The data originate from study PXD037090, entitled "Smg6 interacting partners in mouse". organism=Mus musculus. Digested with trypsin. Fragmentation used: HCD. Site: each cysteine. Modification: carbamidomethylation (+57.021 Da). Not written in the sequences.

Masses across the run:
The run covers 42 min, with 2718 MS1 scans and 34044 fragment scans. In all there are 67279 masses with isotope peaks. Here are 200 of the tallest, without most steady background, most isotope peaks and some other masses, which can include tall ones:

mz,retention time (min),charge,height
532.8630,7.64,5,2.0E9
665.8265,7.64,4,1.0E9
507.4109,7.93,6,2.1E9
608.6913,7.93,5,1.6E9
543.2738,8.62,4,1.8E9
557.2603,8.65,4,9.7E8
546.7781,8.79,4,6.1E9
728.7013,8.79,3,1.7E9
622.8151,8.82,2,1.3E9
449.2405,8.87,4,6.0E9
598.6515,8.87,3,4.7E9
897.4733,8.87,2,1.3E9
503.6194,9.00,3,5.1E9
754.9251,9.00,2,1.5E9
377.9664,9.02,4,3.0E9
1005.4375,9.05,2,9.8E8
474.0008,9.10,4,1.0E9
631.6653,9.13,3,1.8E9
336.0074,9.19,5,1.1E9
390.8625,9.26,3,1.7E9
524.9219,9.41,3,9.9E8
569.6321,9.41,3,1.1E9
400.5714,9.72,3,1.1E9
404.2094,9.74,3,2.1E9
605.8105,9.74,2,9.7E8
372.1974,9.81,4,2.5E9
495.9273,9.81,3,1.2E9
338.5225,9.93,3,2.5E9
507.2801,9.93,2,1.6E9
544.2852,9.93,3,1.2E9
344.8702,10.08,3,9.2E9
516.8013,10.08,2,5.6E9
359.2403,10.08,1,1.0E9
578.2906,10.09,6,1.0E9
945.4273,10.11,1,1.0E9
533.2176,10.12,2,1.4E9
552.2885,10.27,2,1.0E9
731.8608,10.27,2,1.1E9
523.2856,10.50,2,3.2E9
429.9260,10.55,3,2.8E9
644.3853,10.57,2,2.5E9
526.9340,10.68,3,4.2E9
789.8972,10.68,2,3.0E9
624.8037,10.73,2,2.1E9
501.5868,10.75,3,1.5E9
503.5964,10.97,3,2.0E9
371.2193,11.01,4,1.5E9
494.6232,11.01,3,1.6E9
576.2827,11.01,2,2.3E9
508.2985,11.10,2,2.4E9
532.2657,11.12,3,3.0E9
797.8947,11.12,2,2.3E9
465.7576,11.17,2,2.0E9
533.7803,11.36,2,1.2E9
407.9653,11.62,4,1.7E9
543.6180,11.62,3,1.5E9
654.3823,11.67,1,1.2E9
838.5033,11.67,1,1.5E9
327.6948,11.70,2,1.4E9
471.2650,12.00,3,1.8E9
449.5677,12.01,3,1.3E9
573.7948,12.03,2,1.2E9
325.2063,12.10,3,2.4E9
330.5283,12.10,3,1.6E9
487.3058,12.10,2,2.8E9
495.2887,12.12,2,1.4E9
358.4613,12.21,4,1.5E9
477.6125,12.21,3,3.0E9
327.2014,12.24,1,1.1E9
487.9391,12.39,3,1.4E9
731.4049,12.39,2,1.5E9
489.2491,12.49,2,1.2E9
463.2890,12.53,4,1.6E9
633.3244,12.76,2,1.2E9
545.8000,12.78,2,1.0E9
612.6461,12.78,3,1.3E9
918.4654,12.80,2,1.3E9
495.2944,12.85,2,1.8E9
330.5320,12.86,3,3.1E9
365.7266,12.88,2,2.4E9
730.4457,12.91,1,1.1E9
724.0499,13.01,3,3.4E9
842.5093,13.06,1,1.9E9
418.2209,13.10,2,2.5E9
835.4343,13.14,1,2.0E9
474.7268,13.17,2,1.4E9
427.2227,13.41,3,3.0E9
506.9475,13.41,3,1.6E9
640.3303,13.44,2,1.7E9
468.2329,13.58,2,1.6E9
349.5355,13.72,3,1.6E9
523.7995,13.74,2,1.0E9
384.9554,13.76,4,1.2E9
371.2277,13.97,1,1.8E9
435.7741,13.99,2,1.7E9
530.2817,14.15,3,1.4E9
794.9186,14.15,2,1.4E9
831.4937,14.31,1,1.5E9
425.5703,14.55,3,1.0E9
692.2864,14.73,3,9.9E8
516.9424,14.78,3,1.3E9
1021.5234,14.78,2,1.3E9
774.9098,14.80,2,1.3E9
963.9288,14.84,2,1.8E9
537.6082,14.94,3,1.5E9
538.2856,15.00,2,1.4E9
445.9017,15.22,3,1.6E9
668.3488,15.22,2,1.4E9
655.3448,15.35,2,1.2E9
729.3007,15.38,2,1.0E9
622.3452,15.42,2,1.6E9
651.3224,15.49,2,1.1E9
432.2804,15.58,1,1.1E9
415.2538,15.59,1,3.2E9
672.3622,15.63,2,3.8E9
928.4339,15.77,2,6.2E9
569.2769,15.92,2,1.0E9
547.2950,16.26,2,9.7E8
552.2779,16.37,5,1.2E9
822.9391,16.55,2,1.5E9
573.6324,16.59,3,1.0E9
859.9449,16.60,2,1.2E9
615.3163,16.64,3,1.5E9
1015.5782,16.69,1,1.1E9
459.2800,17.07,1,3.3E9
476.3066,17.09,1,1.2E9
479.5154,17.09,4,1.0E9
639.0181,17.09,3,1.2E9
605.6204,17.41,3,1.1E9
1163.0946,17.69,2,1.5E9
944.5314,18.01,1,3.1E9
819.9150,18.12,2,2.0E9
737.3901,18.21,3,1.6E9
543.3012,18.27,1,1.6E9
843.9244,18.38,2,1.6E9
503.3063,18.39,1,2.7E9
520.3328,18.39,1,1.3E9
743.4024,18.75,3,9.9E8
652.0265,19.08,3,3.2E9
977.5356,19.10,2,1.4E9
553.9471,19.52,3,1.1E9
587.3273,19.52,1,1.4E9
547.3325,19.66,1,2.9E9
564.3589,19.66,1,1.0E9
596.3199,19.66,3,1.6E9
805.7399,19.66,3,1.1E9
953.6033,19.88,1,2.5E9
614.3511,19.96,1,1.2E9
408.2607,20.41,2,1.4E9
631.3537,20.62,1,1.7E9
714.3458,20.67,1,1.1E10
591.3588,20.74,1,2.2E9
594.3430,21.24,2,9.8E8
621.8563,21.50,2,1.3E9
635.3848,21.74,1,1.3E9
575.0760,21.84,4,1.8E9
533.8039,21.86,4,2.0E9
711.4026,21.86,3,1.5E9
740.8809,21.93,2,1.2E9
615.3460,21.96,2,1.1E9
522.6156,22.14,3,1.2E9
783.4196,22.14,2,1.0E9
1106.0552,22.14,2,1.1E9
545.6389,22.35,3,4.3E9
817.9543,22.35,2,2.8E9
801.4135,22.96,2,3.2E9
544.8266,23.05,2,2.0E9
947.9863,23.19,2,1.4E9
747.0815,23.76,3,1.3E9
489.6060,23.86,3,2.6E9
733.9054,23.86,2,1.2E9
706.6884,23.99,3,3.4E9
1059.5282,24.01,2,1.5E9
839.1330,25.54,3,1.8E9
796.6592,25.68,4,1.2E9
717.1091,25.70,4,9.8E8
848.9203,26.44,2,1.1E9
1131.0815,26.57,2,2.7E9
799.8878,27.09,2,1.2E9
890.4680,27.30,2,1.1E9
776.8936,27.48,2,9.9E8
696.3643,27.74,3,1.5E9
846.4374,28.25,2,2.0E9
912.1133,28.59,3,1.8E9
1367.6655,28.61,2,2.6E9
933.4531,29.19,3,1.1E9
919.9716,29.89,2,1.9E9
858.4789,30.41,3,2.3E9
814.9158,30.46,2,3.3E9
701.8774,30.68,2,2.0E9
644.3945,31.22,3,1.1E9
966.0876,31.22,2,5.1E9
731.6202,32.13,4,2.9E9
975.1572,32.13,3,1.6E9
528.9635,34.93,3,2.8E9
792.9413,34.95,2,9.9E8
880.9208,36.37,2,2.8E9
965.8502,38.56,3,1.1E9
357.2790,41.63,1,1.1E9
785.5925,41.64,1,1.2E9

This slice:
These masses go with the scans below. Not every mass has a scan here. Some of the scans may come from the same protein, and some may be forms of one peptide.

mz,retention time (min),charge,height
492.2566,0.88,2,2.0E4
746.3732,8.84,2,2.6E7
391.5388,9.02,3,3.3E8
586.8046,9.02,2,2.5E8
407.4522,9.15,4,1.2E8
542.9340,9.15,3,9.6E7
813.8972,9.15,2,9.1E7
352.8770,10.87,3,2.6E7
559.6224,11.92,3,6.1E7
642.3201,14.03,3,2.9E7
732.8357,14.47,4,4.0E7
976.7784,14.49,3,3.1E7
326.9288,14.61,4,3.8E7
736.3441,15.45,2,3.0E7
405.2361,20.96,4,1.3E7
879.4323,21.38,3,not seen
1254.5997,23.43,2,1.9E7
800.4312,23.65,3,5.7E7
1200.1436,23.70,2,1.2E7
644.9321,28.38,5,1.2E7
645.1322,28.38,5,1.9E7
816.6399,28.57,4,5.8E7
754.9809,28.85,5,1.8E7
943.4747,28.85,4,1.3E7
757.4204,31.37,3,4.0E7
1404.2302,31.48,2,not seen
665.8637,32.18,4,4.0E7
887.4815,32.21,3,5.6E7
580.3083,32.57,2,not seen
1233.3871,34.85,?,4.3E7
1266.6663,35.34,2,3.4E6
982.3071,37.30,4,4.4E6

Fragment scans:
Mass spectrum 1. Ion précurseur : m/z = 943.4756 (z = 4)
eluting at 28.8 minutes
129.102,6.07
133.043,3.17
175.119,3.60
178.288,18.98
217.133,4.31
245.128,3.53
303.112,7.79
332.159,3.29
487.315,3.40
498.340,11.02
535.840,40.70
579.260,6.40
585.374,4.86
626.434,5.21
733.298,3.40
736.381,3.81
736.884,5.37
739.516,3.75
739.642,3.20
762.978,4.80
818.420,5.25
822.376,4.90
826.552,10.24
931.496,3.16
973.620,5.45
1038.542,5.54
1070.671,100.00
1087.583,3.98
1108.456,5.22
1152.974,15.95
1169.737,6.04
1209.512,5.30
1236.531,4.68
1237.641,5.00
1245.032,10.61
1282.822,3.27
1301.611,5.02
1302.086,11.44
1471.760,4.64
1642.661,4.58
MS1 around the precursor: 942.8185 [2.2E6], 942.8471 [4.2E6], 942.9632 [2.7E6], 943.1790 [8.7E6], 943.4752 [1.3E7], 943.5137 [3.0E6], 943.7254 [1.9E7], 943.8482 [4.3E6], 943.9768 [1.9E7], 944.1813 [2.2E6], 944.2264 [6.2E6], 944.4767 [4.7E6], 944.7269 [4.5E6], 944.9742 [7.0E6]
Shortlist:
  AACYLKDGNCTDCIKDCTSALALVPFSIKPLLR (90%)
Fragment assignments: y1 (175.119), y4 (498.340), y5 (626.434), y6 (739.516), y7 (826.552), y8 (973.620), y8 2+ (487.315), y9 (1070.671), y9 2+ (535.840), y10 (1169.737), y10 2+ (585.374), y11 (1282.822), b3 (303.112), b5 (579.260), b7 (822.376), b14 (1642.661), b20 2+ (1152.974), b21 2+ (1209.512), b22 2+ (1245.032), b19-H2O 2+ (1108.456), int(PF-CO) (217.133), int(PF) (245.128), int(PFS) (332.159), imm. C(cam) (133.043)

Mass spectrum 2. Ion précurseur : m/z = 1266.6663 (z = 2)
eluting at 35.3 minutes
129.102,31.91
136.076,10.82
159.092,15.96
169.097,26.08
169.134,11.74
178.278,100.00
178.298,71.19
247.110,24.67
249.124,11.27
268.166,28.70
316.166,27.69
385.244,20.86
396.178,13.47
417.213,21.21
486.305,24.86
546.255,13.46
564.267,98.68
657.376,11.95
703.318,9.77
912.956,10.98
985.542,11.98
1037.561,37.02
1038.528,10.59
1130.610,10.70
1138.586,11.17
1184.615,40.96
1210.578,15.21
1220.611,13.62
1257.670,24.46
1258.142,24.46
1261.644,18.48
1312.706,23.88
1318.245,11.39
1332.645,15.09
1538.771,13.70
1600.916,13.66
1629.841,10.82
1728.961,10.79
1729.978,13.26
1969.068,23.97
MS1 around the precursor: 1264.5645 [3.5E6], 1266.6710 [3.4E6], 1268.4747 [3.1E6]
Shortlist:
  ATLVLSSLHDFKPELFGLPAFTE (90%)
Fragment assignments: y3 (396.178), y5 (564.267), y11 (1220.611), b4 (385.244), b10 (1037.561), b11 (1184.615), b12 (1312.706), b18 (1969.068), y5-H2O (546.255), b3-H2O (268.166), precursor-H2O 2+ (1257.670), precursor-NH3 2+ (1258.142), int(PAF) (316.166), int(PAFT) (417.213)

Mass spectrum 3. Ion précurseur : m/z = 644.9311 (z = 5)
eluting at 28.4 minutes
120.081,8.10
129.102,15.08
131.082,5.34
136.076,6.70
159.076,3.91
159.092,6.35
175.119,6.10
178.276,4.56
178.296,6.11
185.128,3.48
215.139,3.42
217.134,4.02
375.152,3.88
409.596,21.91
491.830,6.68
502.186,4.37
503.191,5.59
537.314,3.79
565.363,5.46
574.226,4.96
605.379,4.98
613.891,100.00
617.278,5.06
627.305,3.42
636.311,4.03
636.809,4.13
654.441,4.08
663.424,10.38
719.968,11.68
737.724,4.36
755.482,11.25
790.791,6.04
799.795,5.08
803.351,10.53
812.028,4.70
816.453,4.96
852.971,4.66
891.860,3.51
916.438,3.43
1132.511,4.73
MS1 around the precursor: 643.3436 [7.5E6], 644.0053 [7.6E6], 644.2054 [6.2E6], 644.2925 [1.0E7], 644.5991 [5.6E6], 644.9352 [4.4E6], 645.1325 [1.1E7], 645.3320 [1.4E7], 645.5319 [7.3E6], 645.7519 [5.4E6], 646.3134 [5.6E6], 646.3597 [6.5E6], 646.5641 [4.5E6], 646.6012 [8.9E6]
Shortlist:
  DGNCTDCIKDCTSALALVPFSIKPLLRR (90%)
Fragment assignments: y1 (175.119), y5 (654.441), y8 2+ (491.830), y9 2+ (565.363), y10 2+ (613.891), y10 3+ (409.596), y11 2+ (663.424), y12 2+ (719.968), y13 2+ (755.482), y14 2+ (812.028), b14 2+ (799.795), b16 2+ (891.860), y10-NH3 2+ (605.379), b14-H2O 2+ (790.791), int(SA-CO) (131.082), int(SA) (159.076), int(AL) (185.128), imm. F (120.081)

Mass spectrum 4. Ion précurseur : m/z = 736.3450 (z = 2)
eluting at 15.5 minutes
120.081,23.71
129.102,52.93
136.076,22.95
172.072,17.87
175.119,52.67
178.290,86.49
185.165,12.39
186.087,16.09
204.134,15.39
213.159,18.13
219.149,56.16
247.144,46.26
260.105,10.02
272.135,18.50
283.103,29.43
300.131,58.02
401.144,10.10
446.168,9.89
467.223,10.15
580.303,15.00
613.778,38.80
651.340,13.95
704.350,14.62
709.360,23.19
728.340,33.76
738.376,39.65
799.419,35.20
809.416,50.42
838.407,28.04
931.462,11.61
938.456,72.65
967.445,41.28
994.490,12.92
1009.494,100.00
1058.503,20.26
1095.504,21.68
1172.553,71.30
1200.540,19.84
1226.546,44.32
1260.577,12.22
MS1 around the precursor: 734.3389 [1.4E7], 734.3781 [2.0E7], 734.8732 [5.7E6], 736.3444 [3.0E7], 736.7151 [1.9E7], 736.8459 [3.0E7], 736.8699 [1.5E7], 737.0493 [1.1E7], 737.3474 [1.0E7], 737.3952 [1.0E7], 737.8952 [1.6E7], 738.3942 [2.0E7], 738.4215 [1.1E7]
Shortlist:
  NGQYAEASALYER (99%)
Fragment assignments: y1 (175.119), y3 (467.223), y4 (580.303), y5 (651.340), y6 (738.376), y7 (809.416), y8 (938.456), y9 (1009.494), y10 (1172.553), b2 (172.072), b3 (300.131), b3-NH3 (283.103), b4-NH3 (446.168), a3 (272.135), int(GQ) (186.087), imm. Y (136.076)
Further peaks fit a co-eluting peptide: FVMQEEFSRDGK/2 at m/z 736.85, with y2 (204.134), b2 (247.144), y6 (709.360), y7 (838.407), y8 (967.445), y9 (1095.504), y10 (1226.546)

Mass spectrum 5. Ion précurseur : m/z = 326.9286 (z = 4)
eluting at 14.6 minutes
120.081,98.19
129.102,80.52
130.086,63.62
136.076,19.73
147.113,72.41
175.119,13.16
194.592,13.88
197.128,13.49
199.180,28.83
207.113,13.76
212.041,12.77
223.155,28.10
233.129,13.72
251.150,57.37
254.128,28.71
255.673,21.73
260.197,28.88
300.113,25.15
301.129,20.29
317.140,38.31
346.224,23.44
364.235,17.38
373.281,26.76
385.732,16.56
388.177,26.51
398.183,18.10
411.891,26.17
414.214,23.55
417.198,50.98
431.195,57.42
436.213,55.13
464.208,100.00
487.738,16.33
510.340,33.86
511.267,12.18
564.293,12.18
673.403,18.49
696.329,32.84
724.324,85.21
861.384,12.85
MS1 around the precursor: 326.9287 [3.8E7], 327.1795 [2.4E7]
Shortlist:
  ACRFPYHLIK (99%)
Fragment assignments: y1 (147.113), y2 (260.197), y3 (373.281), y4 (510.340), y4 2+ (255.673), y5 (673.403), y6 2+ (385.732), y9 3+ (411.891), b3 (388.177), b3 2+ (194.592), b6 2+ (398.183), y1-H2O (129.102), y1-NH3 (130.086), int(HLI) (364.235), int(YHL) (414.214), int(CRF) (464.208), int(PYHL) (511.267), int(RFPY) (564.293), imm. F (120.081), imm. Y (136.076)

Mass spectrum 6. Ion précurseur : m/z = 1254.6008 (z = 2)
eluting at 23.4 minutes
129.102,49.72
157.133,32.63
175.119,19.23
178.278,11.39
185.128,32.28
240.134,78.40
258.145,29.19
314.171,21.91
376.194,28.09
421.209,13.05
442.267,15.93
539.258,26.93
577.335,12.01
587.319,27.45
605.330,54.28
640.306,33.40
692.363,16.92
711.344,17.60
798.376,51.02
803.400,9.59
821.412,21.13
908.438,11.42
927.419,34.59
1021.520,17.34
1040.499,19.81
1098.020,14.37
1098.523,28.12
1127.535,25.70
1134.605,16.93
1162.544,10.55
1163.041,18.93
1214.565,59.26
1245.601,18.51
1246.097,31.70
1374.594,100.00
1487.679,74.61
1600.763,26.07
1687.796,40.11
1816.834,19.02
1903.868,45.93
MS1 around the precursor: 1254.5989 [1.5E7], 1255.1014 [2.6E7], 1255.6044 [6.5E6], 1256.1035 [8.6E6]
Shortlist:
  AIEKYSESLLCSSLESATYSNR (99%)
Fragment assignments: y1 (175.119), y3 (376.194), y4 (539.258), y5 (640.306), y6 (711.344), y7 (798.376), y8 (927.419), y9 (1040.499), y10 (1127.535), y11 (1214.565), y12 (1374.594), y13 (1487.679), y14 (1600.763), y15 (1687.796), y16 (1816.834), y17 (1903.868), y19 2+ (1098.020), y20 2+ (1162.544), b2 (185.128), b3 (314.171), b4 (442.267), b5 (605.330), b6 (692.363), b7 (821.412), b8 (908.438), b9 (1021.520), b10 (1134.605), b5-H2O (587.319), b7-H2O (803.400), a2 (157.133), a5 (577.335), precursor-H2O 2+ (1245.601), precursor-NH3 2+ (1246.097), int(EK-H2O) (240.134), int(EK) (258.145), int(EKY) (421.209), y19 2+ isotope (1098.523), y20 2+ isotope (1163.041)

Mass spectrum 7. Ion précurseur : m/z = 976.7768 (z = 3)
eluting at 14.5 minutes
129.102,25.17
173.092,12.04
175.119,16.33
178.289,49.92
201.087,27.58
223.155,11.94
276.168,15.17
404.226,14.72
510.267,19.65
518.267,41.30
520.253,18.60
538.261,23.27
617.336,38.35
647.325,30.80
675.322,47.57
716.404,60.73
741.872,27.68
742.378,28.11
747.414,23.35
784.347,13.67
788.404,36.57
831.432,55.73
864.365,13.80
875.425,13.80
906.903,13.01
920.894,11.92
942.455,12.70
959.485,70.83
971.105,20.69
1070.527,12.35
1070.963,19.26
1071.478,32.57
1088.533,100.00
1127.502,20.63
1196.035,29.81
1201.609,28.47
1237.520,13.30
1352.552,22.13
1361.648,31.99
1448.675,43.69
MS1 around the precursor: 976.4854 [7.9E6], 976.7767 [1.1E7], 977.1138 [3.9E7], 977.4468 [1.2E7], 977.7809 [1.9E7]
Shortlist:
  AEISHHISSCDDKSCIEQDVVNQTR (99%)
Fragment assignments: y1 (175.119), y2 (276.168), y3 (404.226), y4 (518.267), y5 (617.336), y6 (716.404), y7 (831.432), y8 (959.485), y9 (1088.533), y10 (1201.609), y11 (1361.648), y12 (1448.675), y18 2+ (1070.963), y19 2+ (1127.502), y20 2+ (1196.035), b2 (201.087), b5 (538.261), b6 (675.322), b7 (788.404), b8 (875.425), b11 (1237.520), b12 (1352.552), b14 2+ (784.347), b15 2+ (864.365), b16 2+ (920.894), y8-NH3 (942.455), y9-H2O (1070.527), b5-H2O (520.253), a2 (173.092), a5 (510.267), a6 (647.325), precursor-NH3 3+ (971.105)

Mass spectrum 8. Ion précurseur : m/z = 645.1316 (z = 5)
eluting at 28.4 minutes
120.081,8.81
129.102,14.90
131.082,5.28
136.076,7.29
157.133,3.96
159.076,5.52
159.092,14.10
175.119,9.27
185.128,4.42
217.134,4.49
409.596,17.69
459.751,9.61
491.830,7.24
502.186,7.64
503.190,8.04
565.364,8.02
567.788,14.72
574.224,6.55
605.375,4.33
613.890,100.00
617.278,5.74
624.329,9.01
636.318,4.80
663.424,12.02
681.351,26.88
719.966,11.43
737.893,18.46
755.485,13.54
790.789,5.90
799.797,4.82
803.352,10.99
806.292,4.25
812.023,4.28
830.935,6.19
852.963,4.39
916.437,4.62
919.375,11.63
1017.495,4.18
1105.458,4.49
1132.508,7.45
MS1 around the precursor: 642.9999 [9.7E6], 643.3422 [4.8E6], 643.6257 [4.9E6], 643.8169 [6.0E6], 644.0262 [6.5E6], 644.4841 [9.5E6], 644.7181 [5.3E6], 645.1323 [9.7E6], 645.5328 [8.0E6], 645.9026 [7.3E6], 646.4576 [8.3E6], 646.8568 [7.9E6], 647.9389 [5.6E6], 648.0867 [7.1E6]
Shortlist:
  DGNCTDCIKDCTSALALVPFSIKPLLRR via the M+1 peak (90%)
Fragment assignments: y1 (175.119), y8 2+ (491.830), y9 2+ (565.364), y10 2+ (613.890), y10 3+ (409.596), y11 2+ (663.424), y12 2+ (719.966), y13 2+ (755.485), y14 2+ (812.023), b14 2+ (799.797), y10-NH3 2+ (605.375), b14-H2O 2+ (790.789), int(SA-CO) (131.082), int(AL-CO) (157.133), int(SA) (159.076), int(AL) (185.128), imm. F (120.081)

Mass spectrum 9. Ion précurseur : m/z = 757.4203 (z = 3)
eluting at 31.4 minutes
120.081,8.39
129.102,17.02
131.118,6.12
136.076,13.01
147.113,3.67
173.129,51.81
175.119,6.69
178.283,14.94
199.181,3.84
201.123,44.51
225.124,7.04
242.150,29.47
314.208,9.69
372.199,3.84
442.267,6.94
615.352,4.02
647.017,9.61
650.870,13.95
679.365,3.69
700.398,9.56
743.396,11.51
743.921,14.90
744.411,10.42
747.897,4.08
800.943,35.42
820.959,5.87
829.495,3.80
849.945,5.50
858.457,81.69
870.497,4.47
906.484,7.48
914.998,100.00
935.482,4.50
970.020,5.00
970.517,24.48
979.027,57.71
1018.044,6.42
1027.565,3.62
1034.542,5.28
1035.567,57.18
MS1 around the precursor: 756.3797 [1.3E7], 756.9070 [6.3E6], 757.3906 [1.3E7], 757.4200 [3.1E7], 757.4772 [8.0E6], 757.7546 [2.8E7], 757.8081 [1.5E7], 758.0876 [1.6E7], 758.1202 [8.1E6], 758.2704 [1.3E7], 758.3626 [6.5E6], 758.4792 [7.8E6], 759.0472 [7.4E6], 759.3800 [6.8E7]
Shortlist:
  TVLQIDNSVASALEGINRITR (99%)
Fragment assignments: y1 (175.119), y7 (829.495), y11 2+ (615.352), y12 2+ (650.870), y13 2+ (700.398), y14 2+ (743.921), y15 2+ (800.943), y16 2+ (858.457), y17 2+ (914.998), y18 2+ (979.027), y19 2+ (1035.567), b2 (201.123), b3 (314.208), b4 (442.267), b9 (970.517), y16-NH3 2+ (849.945), y17-NH3 2+ (906.484), y18-H2O 2+ (970.020), a2 (173.129), int(LQ) (242.150)

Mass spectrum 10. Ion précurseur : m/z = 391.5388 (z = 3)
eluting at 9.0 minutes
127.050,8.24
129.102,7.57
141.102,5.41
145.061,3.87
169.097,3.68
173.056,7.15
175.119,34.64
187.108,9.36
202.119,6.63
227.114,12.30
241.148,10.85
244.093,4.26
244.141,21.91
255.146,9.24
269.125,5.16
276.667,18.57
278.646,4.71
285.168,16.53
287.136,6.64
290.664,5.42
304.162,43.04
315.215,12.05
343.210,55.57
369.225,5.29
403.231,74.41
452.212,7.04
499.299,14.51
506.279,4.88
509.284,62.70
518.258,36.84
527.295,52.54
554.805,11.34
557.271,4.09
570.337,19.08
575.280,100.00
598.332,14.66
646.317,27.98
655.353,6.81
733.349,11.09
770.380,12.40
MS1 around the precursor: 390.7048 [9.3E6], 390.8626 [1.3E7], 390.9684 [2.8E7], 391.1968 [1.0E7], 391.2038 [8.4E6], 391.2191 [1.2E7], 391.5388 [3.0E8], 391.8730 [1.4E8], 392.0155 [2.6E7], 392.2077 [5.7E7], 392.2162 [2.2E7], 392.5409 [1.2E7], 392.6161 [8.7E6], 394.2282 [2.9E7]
Shortlist:
  SRVPSAGDVER (99%)
Fragment assignments: y1 (175.119), y2 (304.162), y3 (403.231), y3 2+ (202.119), y4 (518.258), y5 (575.280), y6 (646.317), y7 (733.349), b2 (244.141), b3 (343.210), b5 (527.295), b6 (598.332), b7 (655.353), b8 (770.380), y2-NH3 (287.136), y5-H2O (557.271), b2-NH3 (227.114), b5-H2O (509.284), b5-H2O 2+ (255.146), b6-H2O 2+ (290.664), a3 (315.215), a5 (499.299), a6 (570.337), int(GD-CO) (145.061), int(GD) (173.056), int(AGD) (244.093)

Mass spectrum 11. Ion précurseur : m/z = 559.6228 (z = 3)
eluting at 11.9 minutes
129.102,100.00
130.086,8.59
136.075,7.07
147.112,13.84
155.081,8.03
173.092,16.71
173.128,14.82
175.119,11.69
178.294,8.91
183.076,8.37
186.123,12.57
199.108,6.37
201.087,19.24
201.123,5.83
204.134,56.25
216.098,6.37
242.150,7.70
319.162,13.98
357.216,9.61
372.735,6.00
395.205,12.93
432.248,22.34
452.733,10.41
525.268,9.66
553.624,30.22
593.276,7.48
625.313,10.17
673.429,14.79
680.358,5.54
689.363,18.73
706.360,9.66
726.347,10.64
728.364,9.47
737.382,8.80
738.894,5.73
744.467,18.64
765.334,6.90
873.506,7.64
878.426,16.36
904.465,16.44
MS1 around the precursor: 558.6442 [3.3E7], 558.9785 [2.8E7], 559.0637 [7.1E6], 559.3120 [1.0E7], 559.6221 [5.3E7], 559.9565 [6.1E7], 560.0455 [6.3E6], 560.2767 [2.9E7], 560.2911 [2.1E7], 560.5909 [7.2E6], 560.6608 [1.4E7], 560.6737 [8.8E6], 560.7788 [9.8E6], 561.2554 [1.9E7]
Shortlist:
  EAVKDCTEALKLDGK (99%)
Fragment assignments: y1 (147.112), y2 (204.134), y3 (319.162), y4 (432.248), y6 (673.429), y7 (744.467), y7 2+ (372.735), y8 (873.506), y11 2+ (625.313), y12 2+ (689.363), y13 2+ (738.894), b2 (201.087), y1-H2O (129.102), y1-NH3 (130.086), y2-H2O (186.123), y12-H2O 2+ (680.358), b2-H2O (183.076), b5-H2O (525.268), b13-H2O 2+ (728.364), a2 (173.092), precursor-H2O 3+ (553.624), int(KLD) (357.216)

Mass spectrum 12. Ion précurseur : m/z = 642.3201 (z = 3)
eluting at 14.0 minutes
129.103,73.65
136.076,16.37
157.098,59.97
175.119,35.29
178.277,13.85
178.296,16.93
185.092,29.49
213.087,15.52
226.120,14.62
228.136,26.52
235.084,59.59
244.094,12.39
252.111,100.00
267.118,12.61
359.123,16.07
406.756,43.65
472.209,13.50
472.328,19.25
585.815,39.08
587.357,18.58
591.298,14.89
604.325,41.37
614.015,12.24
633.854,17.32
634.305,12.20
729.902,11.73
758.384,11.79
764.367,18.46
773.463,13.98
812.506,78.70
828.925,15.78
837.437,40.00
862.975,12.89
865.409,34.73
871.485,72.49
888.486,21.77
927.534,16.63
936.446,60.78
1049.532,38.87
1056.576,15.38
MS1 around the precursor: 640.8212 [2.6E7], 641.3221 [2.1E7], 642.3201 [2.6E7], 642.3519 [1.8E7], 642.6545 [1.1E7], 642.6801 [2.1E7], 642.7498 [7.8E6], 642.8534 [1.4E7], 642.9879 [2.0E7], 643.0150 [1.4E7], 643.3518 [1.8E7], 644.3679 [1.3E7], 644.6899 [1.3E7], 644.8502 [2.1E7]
Shortlist:
  NHPDVANKLATCPFNAR (90%)
Fragment assignments: y1 (175.119), y5 (604.325), y6 (764.367), y7 (865.409), y8 (936.446), y9 (1049.532), y15 2+ (837.437), b2 (252.111), b6 (634.305), y15-NH3 2+ (828.925), b2-NH3 (235.084)

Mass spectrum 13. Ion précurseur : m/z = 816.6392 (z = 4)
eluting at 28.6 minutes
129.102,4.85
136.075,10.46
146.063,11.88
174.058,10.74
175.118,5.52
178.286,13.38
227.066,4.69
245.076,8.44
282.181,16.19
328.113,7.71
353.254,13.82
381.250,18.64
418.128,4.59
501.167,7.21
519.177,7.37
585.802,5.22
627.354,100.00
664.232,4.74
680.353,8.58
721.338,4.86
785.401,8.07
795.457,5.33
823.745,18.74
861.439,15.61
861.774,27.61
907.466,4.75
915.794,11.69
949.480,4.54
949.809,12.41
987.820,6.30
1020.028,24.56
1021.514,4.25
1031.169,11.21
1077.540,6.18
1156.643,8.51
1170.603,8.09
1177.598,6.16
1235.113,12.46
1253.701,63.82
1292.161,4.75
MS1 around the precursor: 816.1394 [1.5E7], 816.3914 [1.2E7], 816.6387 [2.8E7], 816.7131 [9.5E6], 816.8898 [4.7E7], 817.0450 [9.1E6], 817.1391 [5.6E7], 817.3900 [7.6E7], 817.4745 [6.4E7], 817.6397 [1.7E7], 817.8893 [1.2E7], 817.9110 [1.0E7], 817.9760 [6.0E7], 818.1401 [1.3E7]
Shortlist:
  (ac)-MEDTYIDSLDPEKLLQCPYDKNHQIR (90%)
Fragment assignments: y1 (175.118), y6 (795.457), y9 (1170.603), y9 2+ (585.802), y16 2+ (1020.028), y16 3+ (680.353), y17 2+ (1077.540), y19 2+ (1177.598), y19 3+ (785.401), y20 2+ (1235.113), y20 3+ (823.745), y21 3+ (861.439), y22 3+ (915.794), y23 3+ (949.480), y24 3+ (987.820), b1 (174.058), b3 (418.128), b4 (519.177), y11-NH3 2+ (721.338), b4-H2O (501.167), b5-H2O (664.232), a1 (146.063), imm. Y (136.075), y21 3+ isotope (861.774), y23 3+ isotope (949.809)
Further peaks fit a co-eluting peptide: APLVPPGSPVVNALFR/2 at m/z 817.48, with b3 (282.181), b4 (381.250), y11 (1156.643), y12 (1253.701)

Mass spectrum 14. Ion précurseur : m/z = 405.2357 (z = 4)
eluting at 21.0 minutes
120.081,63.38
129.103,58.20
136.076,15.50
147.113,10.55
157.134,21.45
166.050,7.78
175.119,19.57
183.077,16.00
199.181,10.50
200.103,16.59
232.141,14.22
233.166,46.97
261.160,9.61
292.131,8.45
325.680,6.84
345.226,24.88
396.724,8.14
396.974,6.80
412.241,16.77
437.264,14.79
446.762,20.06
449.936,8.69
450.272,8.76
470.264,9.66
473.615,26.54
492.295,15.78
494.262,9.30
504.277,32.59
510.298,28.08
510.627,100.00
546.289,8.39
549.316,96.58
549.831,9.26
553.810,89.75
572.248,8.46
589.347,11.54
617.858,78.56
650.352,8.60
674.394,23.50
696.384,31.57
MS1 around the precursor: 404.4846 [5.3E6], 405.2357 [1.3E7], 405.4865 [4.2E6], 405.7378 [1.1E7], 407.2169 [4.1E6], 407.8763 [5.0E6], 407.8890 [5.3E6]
Shortlist:
  AQALKVDRFPFLGR (99%)
Fragment assignments: y1 (175.119), y2 (232.141), y3 (345.226), y4 (492.295), y5 (589.347), y7 2+ (446.762), y8 2+ (504.277), y9 2+ (553.810), y10 2+ (617.858), y10 3+ (412.241), y11 2+ (674.394), y11 3+ (449.936), y12 3+ (473.615), b2 (200.103), b2-NH3 (183.077), int(FL-CO) (233.166), int(FL) (261.160), imm. F (120.081), y11 3+ isotope (450.272)

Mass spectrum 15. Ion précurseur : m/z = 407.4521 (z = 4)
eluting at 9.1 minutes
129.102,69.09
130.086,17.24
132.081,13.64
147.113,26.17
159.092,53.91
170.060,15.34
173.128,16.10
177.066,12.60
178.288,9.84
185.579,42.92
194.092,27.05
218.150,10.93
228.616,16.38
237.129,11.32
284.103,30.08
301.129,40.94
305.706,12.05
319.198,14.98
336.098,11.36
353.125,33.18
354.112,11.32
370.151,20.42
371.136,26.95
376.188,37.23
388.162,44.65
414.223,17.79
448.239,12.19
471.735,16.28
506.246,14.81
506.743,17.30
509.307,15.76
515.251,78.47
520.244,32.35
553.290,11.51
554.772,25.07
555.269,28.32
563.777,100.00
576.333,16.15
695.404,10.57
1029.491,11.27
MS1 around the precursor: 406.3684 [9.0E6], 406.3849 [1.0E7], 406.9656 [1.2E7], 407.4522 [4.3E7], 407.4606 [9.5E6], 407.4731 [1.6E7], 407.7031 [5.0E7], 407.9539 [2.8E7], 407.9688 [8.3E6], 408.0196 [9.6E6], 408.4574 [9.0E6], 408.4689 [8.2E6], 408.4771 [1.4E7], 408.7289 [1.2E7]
Shortlist:
  WNSLPSDNHKETAK (99%)
Fragment assignments: y1 (147.113), y2 (218.150), y3 (319.198), y4 (448.239), y5 (576.333), y7 2+ (414.223), y8 2+ (471.735), y9 (1029.491), y9 2+ (515.251), y10 2+ (563.777), y10 3+ (376.188), b2 (301.129), b3 (388.162), y1-H2O (129.102), y1-NH3 (130.086), y9-H2O 2+ (506.246), y9-NH3 2+ (506.743), y10-H2O 2+ (554.772), y10-NH3 2+ (555.269), b2-NH3 (284.103), b3-H2O (370.151), b3-NH3 (371.136), imm. W (159.092)

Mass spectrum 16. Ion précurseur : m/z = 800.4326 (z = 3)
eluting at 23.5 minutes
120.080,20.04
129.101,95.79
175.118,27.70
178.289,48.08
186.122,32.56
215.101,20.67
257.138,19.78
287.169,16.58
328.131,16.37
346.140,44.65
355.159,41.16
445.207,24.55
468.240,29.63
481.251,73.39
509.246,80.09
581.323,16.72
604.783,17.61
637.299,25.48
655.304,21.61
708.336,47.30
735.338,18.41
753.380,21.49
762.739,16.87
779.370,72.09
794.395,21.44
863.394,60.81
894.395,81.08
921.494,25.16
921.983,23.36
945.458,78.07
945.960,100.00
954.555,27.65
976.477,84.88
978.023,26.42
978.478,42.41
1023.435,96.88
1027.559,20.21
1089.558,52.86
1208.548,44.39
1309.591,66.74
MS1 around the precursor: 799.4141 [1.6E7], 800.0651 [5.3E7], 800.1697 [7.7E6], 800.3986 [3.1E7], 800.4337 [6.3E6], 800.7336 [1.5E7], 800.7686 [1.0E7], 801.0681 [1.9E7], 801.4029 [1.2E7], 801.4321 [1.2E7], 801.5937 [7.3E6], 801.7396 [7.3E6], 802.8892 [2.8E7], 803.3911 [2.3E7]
Shortlist:
  (ac)-ATMVLPREEKLSQDEIVLGTK (90%)
Fragment assignments: y10 (1089.558), y16 2+ (921.494), y17 2+ (978.023), y18 2+ (1027.559), y20 3+ (762.739), b2 (215.101), b3 (346.140), b4 (445.207), y1-H2O (129.101), y3-H2O (287.169), b3-H2O (328.131)

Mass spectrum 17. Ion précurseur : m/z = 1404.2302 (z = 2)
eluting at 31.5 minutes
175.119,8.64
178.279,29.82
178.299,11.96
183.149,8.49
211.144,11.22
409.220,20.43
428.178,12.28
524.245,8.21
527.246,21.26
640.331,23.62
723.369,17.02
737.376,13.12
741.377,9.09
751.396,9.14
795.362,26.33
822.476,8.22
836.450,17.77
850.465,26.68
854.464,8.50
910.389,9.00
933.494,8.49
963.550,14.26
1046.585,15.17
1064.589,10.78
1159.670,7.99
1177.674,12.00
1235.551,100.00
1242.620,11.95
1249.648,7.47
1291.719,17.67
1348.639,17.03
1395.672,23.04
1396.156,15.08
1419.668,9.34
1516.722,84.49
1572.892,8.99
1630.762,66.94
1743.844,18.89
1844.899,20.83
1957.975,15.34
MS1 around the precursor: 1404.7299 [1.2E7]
Shortlist:
  LPIPDSQVLTINPALPVEDAAEDYAR (98%)
Fragment assignments: y1 (175.119), y3 (409.220), y4 (524.245), y7 (795.362), y8 (910.389), y11 (1235.551), y12 (1348.639), y13 (1419.668), y14 (1516.722), y15 (1630.762), y16 (1743.844), y17 (1844.899), y18 (1957.975), y23 2+ (1242.620), b2 (211.144), b7 (751.396), b8 (850.465), b9 (963.550), b10 (1064.589), b11 (1177.674), b12 (1291.719), b15 (1572.892), b10-H2O (1046.585), b11-H2O (1159.670), a2 (183.149), int(PDSQ) (428.178), int(PDSQV) (527.246), int(PDSQVL) (640.331)

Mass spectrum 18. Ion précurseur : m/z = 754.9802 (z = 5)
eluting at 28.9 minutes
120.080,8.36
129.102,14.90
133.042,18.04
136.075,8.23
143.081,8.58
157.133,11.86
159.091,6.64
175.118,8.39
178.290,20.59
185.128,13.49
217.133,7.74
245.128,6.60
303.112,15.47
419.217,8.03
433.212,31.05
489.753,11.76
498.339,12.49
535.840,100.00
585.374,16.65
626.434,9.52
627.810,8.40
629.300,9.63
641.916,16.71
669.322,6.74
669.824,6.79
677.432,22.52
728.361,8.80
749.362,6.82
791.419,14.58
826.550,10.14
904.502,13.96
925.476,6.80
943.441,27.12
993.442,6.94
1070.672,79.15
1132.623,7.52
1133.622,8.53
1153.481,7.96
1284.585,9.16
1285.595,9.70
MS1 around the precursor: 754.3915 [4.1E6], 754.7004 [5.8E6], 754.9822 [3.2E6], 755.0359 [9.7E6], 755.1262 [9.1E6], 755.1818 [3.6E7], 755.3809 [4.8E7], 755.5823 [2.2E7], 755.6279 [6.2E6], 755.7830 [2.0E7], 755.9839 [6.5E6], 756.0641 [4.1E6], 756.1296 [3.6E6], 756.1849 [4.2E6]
The same neutral mass as scan 1, in a different charge state and at about the same time. Recurring here: scan 1's b3, y1, y4, y5, y7, y9, y9 2+ and y10 2+.
Shortlist:
  AACYLKDGNCTDCIKDCTSALALVPFSIKPLLR (90%)
Fragment assignments: y1 (175.118), y4 (498.339), y5 (626.434), y7 (826.550), y9 (1070.672), y9 2+ (535.840), y10 2+ (585.374), y11 2+ (641.916), y12 2+ (677.432), b2 (143.081), b3 (303.112), b9 (993.442), b10 (1153.481), int(AL-CO) (157.133), int(AL) (185.128), int(PF-CO) (217.133), int(PF) (245.128), imm. F (120.080), imm. C(cam) (133.042), imm. Y (136.075)

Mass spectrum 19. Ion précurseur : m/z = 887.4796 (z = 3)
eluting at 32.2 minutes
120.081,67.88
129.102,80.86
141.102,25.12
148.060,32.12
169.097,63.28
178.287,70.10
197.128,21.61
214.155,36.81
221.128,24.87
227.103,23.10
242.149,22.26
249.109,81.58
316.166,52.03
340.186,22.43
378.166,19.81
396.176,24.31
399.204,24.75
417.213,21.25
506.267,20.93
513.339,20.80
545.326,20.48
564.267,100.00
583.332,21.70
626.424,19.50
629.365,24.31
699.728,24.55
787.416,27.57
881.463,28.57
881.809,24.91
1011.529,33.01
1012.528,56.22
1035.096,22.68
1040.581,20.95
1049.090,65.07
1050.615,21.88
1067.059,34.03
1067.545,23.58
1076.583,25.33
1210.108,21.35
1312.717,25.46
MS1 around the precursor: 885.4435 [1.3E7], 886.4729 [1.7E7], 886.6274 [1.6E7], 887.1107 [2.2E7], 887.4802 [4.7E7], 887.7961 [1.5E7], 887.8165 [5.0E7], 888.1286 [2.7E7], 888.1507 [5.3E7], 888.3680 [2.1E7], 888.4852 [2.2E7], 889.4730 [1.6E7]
Against scan 2, this peptide measures about 128.10 Da heavier. Recurring here: scan 2's y3 and y5. Moved by the same mass: scan 2's b4 to 513.339 (b5 here), b11 to 1312.717 (b12 here).
Shortlist:
  KATLVLSSLHDFKPELFGLPAFTE (90%)
Fragment assignments: y1 (148.060), y2 (249.109), y3 (396.176), y5 (564.267), b5 (513.339), b6 (626.424), b11 2+ (583.332), b12 (1312.717), b19 2+ (1049.090), y3-H2O (378.166), b19-NH3 2+ (1040.581), precursor-NH3 3+ (881.809), int(PA-CO) (141.102), int(PA) (169.097), int(PE) (227.103), int(PAF) (316.166), int(PEL) (340.186), int(PAFT) (417.213), imm. F (120.081)

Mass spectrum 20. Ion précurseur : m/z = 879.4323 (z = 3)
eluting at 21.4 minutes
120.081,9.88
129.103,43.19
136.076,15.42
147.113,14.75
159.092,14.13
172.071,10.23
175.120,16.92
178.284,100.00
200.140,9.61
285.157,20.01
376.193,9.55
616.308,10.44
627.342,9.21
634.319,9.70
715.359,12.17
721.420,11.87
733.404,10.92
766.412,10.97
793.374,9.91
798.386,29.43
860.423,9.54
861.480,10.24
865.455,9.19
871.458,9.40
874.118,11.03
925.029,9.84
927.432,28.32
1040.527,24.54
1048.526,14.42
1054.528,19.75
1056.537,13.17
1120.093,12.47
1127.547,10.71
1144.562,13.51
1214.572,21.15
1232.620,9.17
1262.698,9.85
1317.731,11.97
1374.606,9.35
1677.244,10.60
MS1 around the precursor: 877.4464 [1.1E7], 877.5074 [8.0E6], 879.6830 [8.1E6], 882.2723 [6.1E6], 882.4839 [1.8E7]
Relative to scan 6, the neutral mass is about 128.09 Da heavier. Shared peaks include scan 6's y1, y3, y7, y8, y10, y11 and y12. Moved by the same mass: scan 6's b10 to 1262.698 (b11 here).
Shortlist:
  KAIEKYSESLLCSSLESATYSNR (90%)
Fragment assignments: y1 (175.120), y3 (376.193), y7 (798.386), y8 (927.432), y10 (1127.547), y11 (1214.572), y12 (1374.606), b2 (200.140), b11 (1262.698), b19-H2O 2+ (1040.527), imm. Y (136.076)

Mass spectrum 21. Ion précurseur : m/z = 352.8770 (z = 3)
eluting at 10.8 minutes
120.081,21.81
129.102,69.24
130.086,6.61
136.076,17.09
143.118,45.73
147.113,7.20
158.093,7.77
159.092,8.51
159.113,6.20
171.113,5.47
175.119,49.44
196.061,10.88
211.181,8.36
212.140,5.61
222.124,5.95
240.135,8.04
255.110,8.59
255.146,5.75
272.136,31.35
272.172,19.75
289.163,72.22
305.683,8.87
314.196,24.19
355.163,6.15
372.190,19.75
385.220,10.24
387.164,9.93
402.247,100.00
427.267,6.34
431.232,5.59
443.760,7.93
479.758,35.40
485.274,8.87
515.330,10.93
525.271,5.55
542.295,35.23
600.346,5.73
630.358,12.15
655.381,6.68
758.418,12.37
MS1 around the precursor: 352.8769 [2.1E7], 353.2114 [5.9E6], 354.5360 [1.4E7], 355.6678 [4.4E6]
Shortlist:
  GIKQDLINR (99%)
Fragment assignments: y1 (175.119), y2 (289.163), y3 (402.247), y4 (515.330), y5 (630.358), y6 (758.418), y7 2+ (443.760), b2 (171.113), b4 (427.267), b5 (542.295), b6 (655.381), y1-NH3 (158.093), y2-NH3 (272.136), y3-NH3 (385.220), b5-NH3 (525.271), a2 (143.118), int(KQD) (372.190), int(IKQD) (485.274)

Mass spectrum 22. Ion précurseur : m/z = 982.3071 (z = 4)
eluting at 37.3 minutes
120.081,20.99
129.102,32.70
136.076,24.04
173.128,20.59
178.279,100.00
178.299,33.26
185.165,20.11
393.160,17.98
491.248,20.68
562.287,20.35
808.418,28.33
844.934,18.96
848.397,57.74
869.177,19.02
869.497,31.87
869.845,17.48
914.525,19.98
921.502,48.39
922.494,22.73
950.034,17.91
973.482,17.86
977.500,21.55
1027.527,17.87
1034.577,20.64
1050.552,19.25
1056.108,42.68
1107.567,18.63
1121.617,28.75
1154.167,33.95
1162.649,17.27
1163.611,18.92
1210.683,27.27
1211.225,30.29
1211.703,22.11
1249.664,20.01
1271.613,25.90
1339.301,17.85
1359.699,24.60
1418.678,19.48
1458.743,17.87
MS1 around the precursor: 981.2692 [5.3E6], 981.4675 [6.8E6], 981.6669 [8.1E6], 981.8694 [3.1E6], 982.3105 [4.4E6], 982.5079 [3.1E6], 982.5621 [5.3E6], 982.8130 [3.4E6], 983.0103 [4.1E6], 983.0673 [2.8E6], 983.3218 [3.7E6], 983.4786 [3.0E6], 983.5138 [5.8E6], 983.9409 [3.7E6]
Shortlist:
  IVAPISDSPKPPPQRVTLTLPVLN(deam)AAQSIIFVATGEGK (25%)
  IVAPISDSPKPPPQRVTLTLPVLNAAQSIIFVATGEGK via the M+1 peak (10%)
  anything else (65%)
Fragment assignments (top candidate): y5 (491.248), y6 (562.287), y8 (808.418), y9 (921.502), y10 (1034.577), y11 (1121.617), y12 (1249.664), b20 2+ (1056.108), b22 2+ (1154.167), b25 3+ (869.497), y1-H2O (129.102), a2 (185.165), imm. F (120.081)

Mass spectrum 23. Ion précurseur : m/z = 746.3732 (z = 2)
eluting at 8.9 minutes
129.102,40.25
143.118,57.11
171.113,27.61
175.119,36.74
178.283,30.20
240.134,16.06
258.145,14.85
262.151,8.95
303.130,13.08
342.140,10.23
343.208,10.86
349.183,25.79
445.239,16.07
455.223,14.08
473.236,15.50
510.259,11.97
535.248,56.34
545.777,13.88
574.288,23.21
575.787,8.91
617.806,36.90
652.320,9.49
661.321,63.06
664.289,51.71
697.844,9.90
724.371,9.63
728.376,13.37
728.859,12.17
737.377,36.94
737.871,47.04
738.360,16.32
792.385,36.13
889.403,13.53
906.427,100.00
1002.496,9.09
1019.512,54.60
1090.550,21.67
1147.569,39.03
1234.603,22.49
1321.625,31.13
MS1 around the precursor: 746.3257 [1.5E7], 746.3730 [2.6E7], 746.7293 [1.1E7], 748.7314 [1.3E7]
Shortlist:
  GLSSGAINKEGESSR (99%)
Fragment assignments: y1 (175.119), y2 (262.151), y3 (349.183), y5 (535.248), y6 (664.289), y7 (792.385), y8 (906.427), y9 (1019.512), y9 2+ (510.259), y10 (1090.550), y10 2+ (545.777), y11 (1147.569), y11 2+ (574.288), y12 (1234.603), y12 2+ (617.806), y13 (1321.625), y13 2+ (661.321), b2 (171.113), b3 (258.145), b6 (473.236), y8-NH3 (889.403), y13-H2O 2+ (652.320), b3-H2O (240.134), b6-H2O (455.223), a2 (143.118), a6 (445.239), int(SSGA) (303.130)

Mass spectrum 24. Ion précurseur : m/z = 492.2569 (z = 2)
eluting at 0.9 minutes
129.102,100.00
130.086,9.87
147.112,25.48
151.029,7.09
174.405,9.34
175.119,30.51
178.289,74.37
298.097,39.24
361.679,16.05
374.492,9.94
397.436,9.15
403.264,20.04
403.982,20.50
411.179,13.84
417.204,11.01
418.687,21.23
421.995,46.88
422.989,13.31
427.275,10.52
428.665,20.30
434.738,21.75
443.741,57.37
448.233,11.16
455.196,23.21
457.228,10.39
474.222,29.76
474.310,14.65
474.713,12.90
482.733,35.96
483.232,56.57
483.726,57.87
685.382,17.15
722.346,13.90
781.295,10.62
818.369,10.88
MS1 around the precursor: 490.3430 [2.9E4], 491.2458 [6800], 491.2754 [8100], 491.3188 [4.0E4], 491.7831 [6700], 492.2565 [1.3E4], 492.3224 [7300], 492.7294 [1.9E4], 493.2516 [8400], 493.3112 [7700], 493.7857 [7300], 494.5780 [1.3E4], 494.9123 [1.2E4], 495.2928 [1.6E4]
Shortlist: none found

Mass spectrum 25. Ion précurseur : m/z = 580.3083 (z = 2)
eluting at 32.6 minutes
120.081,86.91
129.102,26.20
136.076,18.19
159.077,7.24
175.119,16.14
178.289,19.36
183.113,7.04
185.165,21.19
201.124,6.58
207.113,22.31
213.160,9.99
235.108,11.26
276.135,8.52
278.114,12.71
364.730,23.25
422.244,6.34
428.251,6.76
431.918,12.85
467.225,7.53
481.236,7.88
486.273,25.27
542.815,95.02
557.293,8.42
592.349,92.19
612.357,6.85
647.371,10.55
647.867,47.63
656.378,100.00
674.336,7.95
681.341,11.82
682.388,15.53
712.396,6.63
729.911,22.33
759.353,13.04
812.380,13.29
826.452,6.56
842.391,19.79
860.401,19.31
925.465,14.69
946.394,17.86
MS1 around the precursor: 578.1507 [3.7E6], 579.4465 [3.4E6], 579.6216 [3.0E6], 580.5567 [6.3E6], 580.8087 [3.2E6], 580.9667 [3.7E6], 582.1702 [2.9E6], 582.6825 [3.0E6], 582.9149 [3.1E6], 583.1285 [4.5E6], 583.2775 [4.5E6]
Shortlist: no reliable match

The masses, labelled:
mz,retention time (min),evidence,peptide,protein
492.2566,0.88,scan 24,unassigned,-
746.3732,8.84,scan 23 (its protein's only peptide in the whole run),GLSSGAINKEGESSR,Tssk1b (rests on one peptide)
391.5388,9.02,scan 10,SRVPSAGDVER,Tomm34
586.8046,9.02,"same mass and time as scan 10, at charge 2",SRVPSAGDVER,Tomm34
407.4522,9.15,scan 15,WNSLPSDNHKETAK,Tomm34
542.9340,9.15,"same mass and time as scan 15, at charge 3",WNSLPSDNHKETAK,Tomm34
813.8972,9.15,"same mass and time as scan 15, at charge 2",WNSLPSDNHKETAK,Tomm34
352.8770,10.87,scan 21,GIKQDLINR,Sarnp
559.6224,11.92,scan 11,EAVKDCTEALKLDGK,Tomm34
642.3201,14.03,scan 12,NHPDVANKLATCPFNAR,Gtsf1
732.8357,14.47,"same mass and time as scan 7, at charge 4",AEISHHISSCDDKSCIEQDVVNQTR,Gtsf1
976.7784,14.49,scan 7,AEISHHISSCDDKSCIEQDVVNQTR,Gtsf1
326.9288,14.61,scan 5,ACRFPYHLIK,Gtsf1
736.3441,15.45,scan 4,NGQYAEASALYER,a variant or close relative of Tomm34
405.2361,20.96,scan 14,AQALKVDRFPFLGR,Pold1
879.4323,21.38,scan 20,KAIEKYSESLLCSSLESATYSNR,Tomm34
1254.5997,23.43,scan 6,AIEKYSESLLCSSLESATYSNR,Tomm34
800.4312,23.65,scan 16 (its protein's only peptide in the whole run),(ac)-ATMVLPREEKLSQDEIVLGTK,Klc2 (rests on one peptide)
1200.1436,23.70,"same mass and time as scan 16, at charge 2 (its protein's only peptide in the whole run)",(ac)-ATMVLPREEKLSQDEIVLGTK,Klc2 (rests on one peptide)
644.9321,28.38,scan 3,DGNCTDCIKDCTSALALVPFSIKPLLRR,Tomm34
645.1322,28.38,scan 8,DGNCTDCIKDCTSALALVPFSIKPLLRR via the M+1 peak,Tomm34
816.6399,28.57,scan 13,(ac)-MEDTYIDSLDPEKLLQCPYDKNHQIR,Gtsf1
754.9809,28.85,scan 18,AACYLKDGNCTDCIKDCTSALALVPFSIKPLLR,Tomm34
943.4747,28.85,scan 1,AACYLKDGNCTDCIKDCTSALALVPFSIKPLLR,Tomm34
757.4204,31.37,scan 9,TVLQIDNSVASALEGINRITR,Tomm34
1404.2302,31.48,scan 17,LPIPDSQVLTINPALPVEDAAEDYAR,Pgls
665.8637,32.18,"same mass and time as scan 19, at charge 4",KATLVLSSLHDFKPELFGLPAFTE,Pudp
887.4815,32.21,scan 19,KATLVLSSLHDFKPELFGLPAFTE,Pudp
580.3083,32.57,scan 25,unassigned,-
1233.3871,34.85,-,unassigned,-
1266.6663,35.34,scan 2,ATLVLSSLHDFKPELFGLPAFTE,Pudp
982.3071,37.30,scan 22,IVAPISDSPKPPPQRVTLTLPVLN(deam)AAQSIIFVATGEGK (only a guess),"Pgls, if the peptide is right"

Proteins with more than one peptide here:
- Scans 1, 3, 4, 6, 8, 9, 10, 11, 15, 18 and 20: 9 peptides of Mitochondrial import receptor subunit TOM34 (Tomm34, Q9CYG7) or of its close relatives.
- Scans 2 and 19: 2 peptides of Pseudouridine-5'-phosphatase (Pudp, Q9D5U5). These scans cover residues 211-234 of its 234 residues.
- Scans 5, 7, 12 and 13: 4 peptides of Gametocyte-specific factor 1 (Gtsf1, Q9DAN6). These scans cover residues 1-36, 40-56 and 62-86 of its 167 residues.